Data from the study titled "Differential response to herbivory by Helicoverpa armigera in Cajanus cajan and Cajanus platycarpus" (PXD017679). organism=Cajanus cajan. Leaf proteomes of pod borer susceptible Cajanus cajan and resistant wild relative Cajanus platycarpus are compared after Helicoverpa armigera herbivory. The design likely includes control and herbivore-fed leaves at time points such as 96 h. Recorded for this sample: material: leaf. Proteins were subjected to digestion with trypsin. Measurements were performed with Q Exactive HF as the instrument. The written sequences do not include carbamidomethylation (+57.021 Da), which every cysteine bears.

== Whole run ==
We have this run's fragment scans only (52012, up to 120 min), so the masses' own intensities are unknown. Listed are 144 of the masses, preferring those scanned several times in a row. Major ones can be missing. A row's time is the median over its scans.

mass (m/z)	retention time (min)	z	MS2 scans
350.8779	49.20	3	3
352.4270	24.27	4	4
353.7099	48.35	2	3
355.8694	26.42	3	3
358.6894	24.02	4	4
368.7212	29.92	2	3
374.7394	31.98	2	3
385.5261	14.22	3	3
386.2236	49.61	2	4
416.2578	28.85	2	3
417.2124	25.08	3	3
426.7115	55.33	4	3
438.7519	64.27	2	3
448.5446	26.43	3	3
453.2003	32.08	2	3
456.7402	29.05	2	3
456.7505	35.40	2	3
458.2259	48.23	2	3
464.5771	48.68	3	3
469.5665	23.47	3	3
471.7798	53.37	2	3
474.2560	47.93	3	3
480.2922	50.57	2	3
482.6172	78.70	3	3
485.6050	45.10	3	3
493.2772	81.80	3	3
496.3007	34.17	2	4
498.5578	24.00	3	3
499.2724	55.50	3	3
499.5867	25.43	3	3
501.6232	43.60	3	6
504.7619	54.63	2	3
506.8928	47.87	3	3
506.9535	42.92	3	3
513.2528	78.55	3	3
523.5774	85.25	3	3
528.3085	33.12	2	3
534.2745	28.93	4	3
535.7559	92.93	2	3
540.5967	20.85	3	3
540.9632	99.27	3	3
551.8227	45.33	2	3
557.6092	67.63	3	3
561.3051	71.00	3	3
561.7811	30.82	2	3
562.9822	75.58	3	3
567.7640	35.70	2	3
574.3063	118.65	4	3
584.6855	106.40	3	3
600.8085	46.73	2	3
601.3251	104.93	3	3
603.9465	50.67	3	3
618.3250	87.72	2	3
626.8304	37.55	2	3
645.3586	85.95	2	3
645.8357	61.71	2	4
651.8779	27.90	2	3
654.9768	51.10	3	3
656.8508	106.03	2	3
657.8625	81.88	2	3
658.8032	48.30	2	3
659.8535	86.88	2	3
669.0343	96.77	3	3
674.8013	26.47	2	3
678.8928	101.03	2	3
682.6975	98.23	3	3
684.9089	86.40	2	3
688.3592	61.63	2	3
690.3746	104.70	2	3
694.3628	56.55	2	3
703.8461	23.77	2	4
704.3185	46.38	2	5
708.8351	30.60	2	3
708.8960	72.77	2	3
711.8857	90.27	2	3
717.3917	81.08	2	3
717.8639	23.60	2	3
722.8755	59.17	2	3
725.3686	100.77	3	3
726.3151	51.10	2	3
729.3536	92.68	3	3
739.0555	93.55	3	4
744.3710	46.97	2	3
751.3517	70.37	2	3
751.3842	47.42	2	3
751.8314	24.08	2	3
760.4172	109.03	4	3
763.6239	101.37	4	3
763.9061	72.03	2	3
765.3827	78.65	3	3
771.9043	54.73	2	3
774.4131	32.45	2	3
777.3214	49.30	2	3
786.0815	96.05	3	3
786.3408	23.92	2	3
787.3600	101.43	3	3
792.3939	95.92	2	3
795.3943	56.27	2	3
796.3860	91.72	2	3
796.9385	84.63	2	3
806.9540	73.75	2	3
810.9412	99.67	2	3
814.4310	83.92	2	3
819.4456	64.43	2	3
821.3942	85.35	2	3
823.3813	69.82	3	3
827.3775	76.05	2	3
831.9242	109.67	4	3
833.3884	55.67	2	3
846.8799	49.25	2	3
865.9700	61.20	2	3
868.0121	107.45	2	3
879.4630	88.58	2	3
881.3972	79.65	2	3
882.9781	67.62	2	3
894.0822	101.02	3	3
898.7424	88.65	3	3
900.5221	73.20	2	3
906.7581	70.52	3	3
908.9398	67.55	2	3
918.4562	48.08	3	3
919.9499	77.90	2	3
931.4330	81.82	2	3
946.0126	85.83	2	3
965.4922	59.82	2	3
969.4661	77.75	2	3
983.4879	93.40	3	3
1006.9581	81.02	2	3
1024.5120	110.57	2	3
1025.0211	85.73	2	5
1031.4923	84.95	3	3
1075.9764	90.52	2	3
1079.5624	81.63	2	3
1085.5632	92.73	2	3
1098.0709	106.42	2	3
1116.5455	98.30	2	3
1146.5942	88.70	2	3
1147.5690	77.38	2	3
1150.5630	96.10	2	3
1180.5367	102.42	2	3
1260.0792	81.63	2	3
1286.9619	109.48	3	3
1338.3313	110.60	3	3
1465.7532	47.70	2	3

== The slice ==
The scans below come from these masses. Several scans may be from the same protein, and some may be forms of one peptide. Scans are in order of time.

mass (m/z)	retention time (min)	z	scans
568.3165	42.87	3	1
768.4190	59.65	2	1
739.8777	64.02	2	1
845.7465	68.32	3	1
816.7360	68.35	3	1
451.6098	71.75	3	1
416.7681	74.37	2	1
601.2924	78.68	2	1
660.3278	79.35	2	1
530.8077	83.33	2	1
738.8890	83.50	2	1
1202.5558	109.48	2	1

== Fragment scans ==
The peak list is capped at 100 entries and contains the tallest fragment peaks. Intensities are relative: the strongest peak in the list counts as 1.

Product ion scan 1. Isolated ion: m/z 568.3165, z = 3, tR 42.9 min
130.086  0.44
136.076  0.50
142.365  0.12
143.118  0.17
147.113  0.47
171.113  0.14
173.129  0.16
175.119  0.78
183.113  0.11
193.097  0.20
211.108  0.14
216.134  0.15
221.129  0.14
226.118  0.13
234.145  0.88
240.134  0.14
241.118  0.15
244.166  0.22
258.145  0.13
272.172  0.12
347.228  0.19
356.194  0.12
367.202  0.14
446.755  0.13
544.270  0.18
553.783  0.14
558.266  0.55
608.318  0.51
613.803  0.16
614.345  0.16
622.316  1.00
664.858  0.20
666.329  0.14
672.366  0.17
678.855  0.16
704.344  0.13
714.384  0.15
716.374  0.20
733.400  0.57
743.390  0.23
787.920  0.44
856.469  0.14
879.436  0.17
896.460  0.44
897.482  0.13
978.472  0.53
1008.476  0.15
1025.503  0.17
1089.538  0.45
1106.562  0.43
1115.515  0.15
Shortlist: {"KFERPVYGEHLISK": 0.80}
Matched peaks: 147.113: y1, 234.145: y2, 347.228: y3, 714.384: y12^2+, 787.920: y13^2+, 1106.562: b9, 553.783: b9^2+, 622.316: b10^2+, 678.855: b11^2+, 130.086: y1-NH3, 216.134: y2-H2O, 1089.538: b9-NH3, 613.803: b10-NH3^2+, 136.076: imm. Y

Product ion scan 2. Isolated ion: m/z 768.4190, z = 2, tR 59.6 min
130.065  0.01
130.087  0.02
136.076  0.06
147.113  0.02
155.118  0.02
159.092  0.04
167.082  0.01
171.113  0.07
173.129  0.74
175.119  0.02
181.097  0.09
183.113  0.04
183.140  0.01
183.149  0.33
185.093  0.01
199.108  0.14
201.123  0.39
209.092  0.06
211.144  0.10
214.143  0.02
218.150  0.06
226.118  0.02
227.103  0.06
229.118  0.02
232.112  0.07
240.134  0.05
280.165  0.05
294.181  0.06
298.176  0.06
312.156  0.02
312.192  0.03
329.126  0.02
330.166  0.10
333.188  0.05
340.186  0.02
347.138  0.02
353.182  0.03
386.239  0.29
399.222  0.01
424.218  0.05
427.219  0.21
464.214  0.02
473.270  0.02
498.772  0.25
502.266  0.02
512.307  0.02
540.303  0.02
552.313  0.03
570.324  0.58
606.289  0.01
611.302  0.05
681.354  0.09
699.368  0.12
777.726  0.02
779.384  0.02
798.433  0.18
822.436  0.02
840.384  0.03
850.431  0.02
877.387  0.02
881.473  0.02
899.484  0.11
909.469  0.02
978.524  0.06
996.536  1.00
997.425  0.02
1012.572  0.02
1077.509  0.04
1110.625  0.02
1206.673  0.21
Shortlist: no reliable match

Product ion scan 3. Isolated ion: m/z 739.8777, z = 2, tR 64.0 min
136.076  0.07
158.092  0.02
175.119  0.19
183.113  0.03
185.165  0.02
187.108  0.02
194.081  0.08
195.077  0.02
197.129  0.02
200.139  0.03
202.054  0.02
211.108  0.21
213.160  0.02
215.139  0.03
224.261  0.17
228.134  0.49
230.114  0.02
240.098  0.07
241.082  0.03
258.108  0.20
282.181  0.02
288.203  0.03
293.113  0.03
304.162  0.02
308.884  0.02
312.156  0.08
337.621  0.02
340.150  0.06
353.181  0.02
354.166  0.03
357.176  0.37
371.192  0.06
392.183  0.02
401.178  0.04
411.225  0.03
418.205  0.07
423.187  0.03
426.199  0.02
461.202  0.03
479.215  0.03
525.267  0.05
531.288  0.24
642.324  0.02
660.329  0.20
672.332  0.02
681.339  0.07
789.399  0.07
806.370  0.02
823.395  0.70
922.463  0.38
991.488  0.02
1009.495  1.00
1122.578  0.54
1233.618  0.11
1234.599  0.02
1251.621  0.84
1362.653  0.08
Shortlist: {"VQELSVYEINER": 0.99}
Matched peaks: 175.119: y1, 304.162: y2, 418.205: y3, 531.288: y4, 660.329: y5, 823.395: y6, 922.463: y7, 1009.495: y8, 1122.578: y9, 1251.621: y10, 228.134: b2, 357.176: b3, 158.092: y1-NH3, 401.178: y3-NH3, 642.324: y5-H2O, 806.370: y6-NH3, 991.488: y8-H2O, 1233.618: y10-H2O, 1234.599: y10-NH3, 1362.653: y11-NH3, 681.339: y11-H2O^2+, 211.108: b2-NH3, 340.150: b3-NH3, 200.139: a2, 187.108: SV internal, 230.114: QE-CO internal, 240.098: QE-H2O internal, 258.108: QE internal, 293.113: YE internal, 353.181: QEL-H2O internal, 371.192: QEL internal, 392.183: VYE internal, 479.215: SVYE internal, 136.076: imm. Y

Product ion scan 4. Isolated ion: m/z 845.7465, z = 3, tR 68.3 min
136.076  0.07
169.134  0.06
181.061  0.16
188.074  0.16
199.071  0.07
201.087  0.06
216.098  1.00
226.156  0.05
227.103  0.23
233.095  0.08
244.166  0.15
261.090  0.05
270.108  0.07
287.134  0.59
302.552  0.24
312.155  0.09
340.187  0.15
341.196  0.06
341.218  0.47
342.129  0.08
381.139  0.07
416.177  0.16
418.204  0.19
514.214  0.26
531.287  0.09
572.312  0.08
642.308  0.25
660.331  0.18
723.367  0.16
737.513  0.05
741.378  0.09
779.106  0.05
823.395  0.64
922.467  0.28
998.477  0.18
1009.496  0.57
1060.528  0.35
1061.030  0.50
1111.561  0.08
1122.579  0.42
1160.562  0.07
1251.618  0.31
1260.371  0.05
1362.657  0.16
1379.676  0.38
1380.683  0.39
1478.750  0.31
Relative to scan 3, the neutral mass is about 1056.48 Da heavier. Recurring here: scan 3's y3, y4, y5, y6, y7, y8, y9 and y10.
Shortlist: {"SQAEPVDSDKVQELSVYEINER": 0.99}
Matched peaks: 418.204: y3, 531.287: y4, 660.331: y5, 823.395: y6, 922.467: y7, 1009.496: y8, 1122.579: y9, 1251.618: y10, 1379.676: y11, 1478.750: y12, 1060.528: y18^2+, 1160.562: y20^2+, 216.098: b2, 287.134: b3, 416.177: b4, 1362.657: y11-NH3, 199.071: b2-NH3, 270.108: b3-NH3, 201.087: AE internal, 227.103: EP internal, 312.155: PVD internal, 514.214: PVDSD internal, 642.308: PVDSDK internal, 136.076: imm. Y, 1061.030: y18^2+ iso1, 1380.683: y11 iso1

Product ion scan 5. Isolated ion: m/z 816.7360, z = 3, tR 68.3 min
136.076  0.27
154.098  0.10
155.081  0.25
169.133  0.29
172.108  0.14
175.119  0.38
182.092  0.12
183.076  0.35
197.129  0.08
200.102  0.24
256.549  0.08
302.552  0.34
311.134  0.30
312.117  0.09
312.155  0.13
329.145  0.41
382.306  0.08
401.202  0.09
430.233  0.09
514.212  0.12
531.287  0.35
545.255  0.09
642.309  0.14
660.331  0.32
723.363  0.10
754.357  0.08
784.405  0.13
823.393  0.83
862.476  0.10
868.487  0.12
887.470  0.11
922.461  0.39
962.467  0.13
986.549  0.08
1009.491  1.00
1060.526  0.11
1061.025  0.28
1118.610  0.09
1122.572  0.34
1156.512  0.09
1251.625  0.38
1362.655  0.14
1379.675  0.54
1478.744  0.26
Against scan 4, this peptide measures about 87.03 Da lighter. The peaks in common include scan 4's y6, y7, y8, y9, y10, y11, y12 and y18^2+. Moved by the same mass: scan 4's b3 to 200.102 (b2 here), b4 to 329.145 (b3 here).
Shortlist: {"QAEPVDSDKVQELSVYEINER": 0.99}
Matched peaks: 175.119: y1, 531.287: y4, 660.331: y5, 823.393: y6, 922.461: y7, 1009.491: y8, 1122.572: y9, 1251.625: y10, 1379.675: y11, 1478.744: y12, 962.467: y16^2+, 1060.526: y18^2+, 200.102: b2, 329.145: b3, 1362.655: y11-NH3, 182.092: b2-H2O, 183.076: b2-NH3, 311.134: b3-H2O, 312.117: b3-NH3, 172.108: a2, 169.133: PV-CO internal, 197.129: PV internal, 312.155: PVD internal, 514.212: PVDSD internal, 642.309: PVDSDK internal, 136.076: imm. Y, 1061.025: y18^2+ iso1

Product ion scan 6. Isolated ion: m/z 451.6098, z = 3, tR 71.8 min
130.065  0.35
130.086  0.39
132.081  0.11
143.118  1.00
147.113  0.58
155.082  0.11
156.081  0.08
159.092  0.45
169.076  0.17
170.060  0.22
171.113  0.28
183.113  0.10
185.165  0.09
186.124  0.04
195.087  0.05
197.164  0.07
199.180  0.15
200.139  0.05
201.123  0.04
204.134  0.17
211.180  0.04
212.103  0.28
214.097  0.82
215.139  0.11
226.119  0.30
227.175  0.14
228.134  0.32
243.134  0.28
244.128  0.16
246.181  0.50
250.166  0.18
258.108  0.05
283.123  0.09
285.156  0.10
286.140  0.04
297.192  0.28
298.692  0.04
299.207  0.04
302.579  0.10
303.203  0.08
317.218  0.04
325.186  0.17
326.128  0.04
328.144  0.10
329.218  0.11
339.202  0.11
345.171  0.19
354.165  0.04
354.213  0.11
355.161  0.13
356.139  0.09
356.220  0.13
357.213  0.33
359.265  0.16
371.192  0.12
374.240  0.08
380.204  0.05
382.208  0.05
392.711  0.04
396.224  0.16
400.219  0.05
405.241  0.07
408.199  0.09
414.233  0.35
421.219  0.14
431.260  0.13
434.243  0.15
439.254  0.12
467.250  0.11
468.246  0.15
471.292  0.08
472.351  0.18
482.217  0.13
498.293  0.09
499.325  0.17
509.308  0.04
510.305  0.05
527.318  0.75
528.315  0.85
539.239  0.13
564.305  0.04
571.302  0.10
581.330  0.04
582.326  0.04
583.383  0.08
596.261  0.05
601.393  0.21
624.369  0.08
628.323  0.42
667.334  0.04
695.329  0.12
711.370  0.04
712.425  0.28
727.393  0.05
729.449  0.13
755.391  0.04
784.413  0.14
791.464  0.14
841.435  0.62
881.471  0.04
Shortlist: {"GIKDLPQELIVK": 0.99}
Matched peaks: 147.113: y1, 246.181: y2, 359.265: y3, 472.351: y4, 601.393: y5, 729.449: y6, 171.113: b2, 299.207: b3, 414.233: b4, 527.318: b5, 624.369: b6, 881.471: b8, 130.086: y1-NH3, 583.383: y5-H2O, 712.425: y6-NH3, 356.220: y6-H2O^2+, 405.241: y7-NH3^2+, 396.224: b4-H2O, 509.308: b5-H2O, 143.118: a2, 499.325: a5, 339.202: LPQ internal, 355.161: PQE internal, 357.213: IKD internal, 371.192: QEL internal, 468.246: LPQE internal, 581.330: PQELI internal
Probable co-eluting peptide: GGILGLGGVGHMGVK [z=3] - 228.134: b3, 303.203: y3, 434.243: y4, 571.302: y5, 628.323: y6, 727.393: y7, 784.413: y8, 841.435: y9

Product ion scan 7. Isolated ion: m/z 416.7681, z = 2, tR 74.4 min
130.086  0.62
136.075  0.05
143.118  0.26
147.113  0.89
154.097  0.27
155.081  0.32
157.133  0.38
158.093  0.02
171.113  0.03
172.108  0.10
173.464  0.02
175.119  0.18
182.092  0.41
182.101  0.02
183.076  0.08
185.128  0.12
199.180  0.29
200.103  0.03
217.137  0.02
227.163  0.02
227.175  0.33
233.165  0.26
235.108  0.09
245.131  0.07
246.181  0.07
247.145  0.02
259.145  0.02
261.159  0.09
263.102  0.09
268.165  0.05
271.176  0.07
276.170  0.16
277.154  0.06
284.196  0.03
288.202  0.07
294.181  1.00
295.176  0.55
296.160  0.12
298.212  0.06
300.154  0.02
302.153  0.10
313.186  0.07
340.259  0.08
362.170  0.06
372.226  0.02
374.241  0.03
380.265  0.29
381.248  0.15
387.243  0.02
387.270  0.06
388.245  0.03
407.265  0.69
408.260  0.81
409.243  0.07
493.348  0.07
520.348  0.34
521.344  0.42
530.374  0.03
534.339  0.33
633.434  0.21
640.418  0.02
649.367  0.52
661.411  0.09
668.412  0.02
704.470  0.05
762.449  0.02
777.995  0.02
Shortlist: {"AGALLFIK": 0.55, "AGALLIFK": 0.35}
The order of two neighbouring residues is in doubt.
Matched peaks under the best match: 147.113: y1, 407.265: y3, 520.348: y4, 633.434: y5, 704.470: y6, 381.248: y7^2+, 200.103: b3, 313.186: b4, 130.086: y1-NH3, 182.092: b3-H2O, 295.176: b4-H2O, 668.412: b7-H2O, 172.108: a3, 199.180: LL-CO internal, 227.175: LL internal, 233.165: LF-CO internal, 261.159: LF internal, 298.212: ALL internal, 374.241: LLF internal
Probable co-eluting peptide: ALDFVLR [z=2] - 175.119: y1, 185.128: b2, 288.202: y2, 300.154: b3, 387.270: y3, 534.339: y4, 649.367: y5, 762.449: y6

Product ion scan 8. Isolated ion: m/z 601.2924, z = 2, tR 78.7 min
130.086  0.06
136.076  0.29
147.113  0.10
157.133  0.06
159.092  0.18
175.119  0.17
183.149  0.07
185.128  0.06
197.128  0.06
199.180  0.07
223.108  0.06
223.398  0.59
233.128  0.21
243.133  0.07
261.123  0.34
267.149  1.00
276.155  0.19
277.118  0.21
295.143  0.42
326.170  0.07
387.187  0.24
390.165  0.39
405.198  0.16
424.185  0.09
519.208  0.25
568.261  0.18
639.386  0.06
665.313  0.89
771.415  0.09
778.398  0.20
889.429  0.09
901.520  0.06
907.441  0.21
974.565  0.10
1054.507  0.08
Shortlist: {"FFELPYEEK": 0.99}
Matched peaks: 147.113: y1, 276.155: y2, 405.198: y3, 568.261: y4, 665.313: y5, 778.398: y6, 907.441: y7, 1054.507: y8, 295.143: b2, 424.185: b3, 130.086: y1-NH3, 387.187: y3-H2O, 889.429: y7-H2O, 267.149: a2, 233.128: PY-CO internal, 243.133: EL internal, 261.123: PY internal, 277.118: FE internal, 390.165: PYE internal, 519.208: PYEE internal, 136.076: imm. Y

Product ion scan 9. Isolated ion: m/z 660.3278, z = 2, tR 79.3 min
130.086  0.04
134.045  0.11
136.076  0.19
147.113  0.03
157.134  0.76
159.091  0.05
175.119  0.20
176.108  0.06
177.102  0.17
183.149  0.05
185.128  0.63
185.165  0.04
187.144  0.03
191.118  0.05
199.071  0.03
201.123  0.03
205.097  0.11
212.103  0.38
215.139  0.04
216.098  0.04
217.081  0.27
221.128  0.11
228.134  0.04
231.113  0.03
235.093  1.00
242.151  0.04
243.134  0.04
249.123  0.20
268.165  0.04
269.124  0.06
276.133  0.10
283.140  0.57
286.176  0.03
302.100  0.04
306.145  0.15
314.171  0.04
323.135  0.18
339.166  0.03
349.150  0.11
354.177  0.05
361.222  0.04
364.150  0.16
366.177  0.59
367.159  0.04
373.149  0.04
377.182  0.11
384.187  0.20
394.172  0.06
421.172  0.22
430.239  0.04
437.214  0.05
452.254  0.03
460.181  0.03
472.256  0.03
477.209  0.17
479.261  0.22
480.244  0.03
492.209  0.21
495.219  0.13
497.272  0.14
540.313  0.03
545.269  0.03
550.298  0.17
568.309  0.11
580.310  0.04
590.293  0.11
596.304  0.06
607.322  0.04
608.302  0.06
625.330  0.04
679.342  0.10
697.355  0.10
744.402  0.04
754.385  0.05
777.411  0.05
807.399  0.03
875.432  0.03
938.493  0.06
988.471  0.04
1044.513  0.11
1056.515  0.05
Shortlist: {"ALEPNATIAGFTD": 0.90}
Matched peaks: 134.045: y1, 235.093: y2, 185.128: b2, 314.171: b3, 596.304: b6, 697.355: b7, 938.493: b10, 217.081: y2-H2O, 364.150: y3-H2O, 421.172: y4-H2O, 492.209: y5-H2O, 988.471: y10-H2O, 679.342: b7-H2O, 157.134: a2, 286.176: a3, 568.309: a6, 242.151: IAG internal, 276.133: AGF internal, 283.140: PNA internal, 306.145: GFT internal, 377.182: AGFT internal, 384.187: PNAT internal, 497.272: PNATI internal

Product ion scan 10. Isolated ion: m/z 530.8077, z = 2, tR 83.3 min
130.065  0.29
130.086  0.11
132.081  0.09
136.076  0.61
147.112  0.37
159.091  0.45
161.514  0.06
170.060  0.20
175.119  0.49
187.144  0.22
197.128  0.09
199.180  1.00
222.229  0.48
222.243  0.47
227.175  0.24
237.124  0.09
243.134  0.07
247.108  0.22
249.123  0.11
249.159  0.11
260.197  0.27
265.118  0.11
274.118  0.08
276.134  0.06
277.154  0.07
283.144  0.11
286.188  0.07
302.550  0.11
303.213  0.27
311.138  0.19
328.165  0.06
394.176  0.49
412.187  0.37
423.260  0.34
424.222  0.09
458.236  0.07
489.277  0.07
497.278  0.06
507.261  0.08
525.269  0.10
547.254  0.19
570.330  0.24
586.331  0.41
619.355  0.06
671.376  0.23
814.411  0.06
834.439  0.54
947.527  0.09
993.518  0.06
Shortlist: {"ILYTFYLK": 0.99}
Matched peaks: 147.112: y1, 260.197: y2, 423.260: y3, 570.330: y4, 671.376: y5, 834.439: y6, 947.527: y7, 227.175: b2, 130.086: y1-NH3, 277.154: y4-NH3^2+, 199.180: a2, 394.176: YTF-H2O internal, 412.187: YTF internal, 424.222: FYL internal, 525.269: LYTF internal, 136.076: imm. Y

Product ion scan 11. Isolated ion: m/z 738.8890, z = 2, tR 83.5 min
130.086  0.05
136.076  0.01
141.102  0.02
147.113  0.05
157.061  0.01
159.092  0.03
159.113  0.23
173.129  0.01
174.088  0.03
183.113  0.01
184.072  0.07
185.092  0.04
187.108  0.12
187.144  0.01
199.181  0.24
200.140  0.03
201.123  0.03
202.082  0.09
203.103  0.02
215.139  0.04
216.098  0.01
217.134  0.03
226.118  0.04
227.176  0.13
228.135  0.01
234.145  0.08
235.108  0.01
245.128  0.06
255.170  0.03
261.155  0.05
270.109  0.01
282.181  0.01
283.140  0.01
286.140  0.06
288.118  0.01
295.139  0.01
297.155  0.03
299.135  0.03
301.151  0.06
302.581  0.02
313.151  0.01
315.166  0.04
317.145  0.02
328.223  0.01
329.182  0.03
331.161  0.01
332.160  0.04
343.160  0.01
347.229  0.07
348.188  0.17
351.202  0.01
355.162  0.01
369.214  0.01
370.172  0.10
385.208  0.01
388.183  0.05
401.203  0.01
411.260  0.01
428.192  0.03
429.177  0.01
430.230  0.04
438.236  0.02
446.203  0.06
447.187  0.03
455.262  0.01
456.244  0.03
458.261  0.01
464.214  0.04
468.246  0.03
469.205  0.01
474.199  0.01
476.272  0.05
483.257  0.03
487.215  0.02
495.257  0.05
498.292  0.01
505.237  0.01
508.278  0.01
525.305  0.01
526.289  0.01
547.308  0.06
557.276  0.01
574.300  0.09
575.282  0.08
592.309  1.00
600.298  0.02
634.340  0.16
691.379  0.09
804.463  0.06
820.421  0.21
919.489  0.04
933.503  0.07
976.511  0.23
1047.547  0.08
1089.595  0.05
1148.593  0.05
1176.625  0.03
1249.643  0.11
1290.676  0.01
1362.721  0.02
Shortlist: {"SVNSLGDLVPFSNK": 0.99}
Matched peaks: 147.113: y1, 261.155: y2, 348.188: y3, 495.257: y4, 592.309: y5, 691.379: y6, 804.463: y7, 919.489: y8, 976.511: y9, 1089.595: y10, 1176.625: y11, 1290.676: y12, 187.108: b2, 301.151: b3, 388.183: b4, 130.086: y1-NH3, 331.161: y3-NH3, 574.300: y5-H2O, 575.282: y5-NH3, 283.140: b3-H2O, 370.172: b4-H2O, 483.257: b5-H2O, 159.113: a2, 173.129: SL-CO internal, 174.088: NS-CO internal, 183.113: SL-H2O internal, 184.072: NS-H2O internal, 201.123: SL internal, 202.082: NS internal, 217.134: PF-CO internal, 235.108: FS internal, 245.128: PF internal, 286.140: LGD internal, 297.155: NSL-H2O internal, 315.166: NSL internal, 332.160: PFS internal, 385.208: GDLV internal, 446.203: PFSN internal
Probable co-eluting peptide: ILTTNLWSAELSK [z=2] - 227.176: b2, 234.145: y2, 328.223: b3, 347.229: y3, 476.272: y4, 547.308: y5, 634.340: y6, 820.421: y7, 933.503: y8, 1047.547: y9, 1148.593: y10, 1249.643: y11, 1362.721: y12

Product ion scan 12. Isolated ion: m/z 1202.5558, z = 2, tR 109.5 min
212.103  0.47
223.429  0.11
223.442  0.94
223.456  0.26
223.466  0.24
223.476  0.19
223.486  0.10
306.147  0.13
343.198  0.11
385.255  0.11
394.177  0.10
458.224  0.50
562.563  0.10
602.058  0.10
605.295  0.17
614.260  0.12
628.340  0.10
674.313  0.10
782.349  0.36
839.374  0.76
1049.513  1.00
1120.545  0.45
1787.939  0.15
Shortlist: not identified

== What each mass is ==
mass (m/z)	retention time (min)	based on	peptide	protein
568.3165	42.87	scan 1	KFERPVYGEHLISK (uncertain)	Gibberellin 2-beta-dioxygenase 1 (A0A151RC71), if the peptide is right
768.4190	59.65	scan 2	unknown	-
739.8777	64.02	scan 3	VQELSVYEINER	allene-oxide cyclase (A0A151TCR4)
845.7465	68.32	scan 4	SQAEPVDSDKVQELSVYEINER	allene-oxide cyclase (A0A151TCR4)
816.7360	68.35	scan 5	QAEPVDSDKVQELSVYEINER	allene-oxide cyclase (A0A151TCR4)
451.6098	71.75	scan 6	GIKDLPQELIVK	allene-oxide cyclase (A0A151TCR4)
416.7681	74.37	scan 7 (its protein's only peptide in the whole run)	AGALLFIK (uncertain)	Polyol transporter 3 (A0A151TI48), if the peptide is right (rests on one peptide)
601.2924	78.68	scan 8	FFELPYEEK	Gibberellin 2-beta-dioxygenase 1 (A0A151RC71)
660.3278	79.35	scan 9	ALEPNATIAGFTD	allene-oxide cyclase (A0A151TCR4)
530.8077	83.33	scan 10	ILYTFYLK	allene-oxide cyclase (A0A151TCR4)
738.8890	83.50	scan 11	SVNSLGDLVPFSNK	allene-oxide cyclase (A0A151TCR4)
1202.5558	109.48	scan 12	unknown	-

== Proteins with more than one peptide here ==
- Scans 3, 4, 5, 6, 9, 10 and 11: 7 peptides of allene-oxide cyclase (KK1_019437, A0A151TCR4). These scans cover residues 73-94, 108-121, 207-226 and 242-254 of its 254 residues.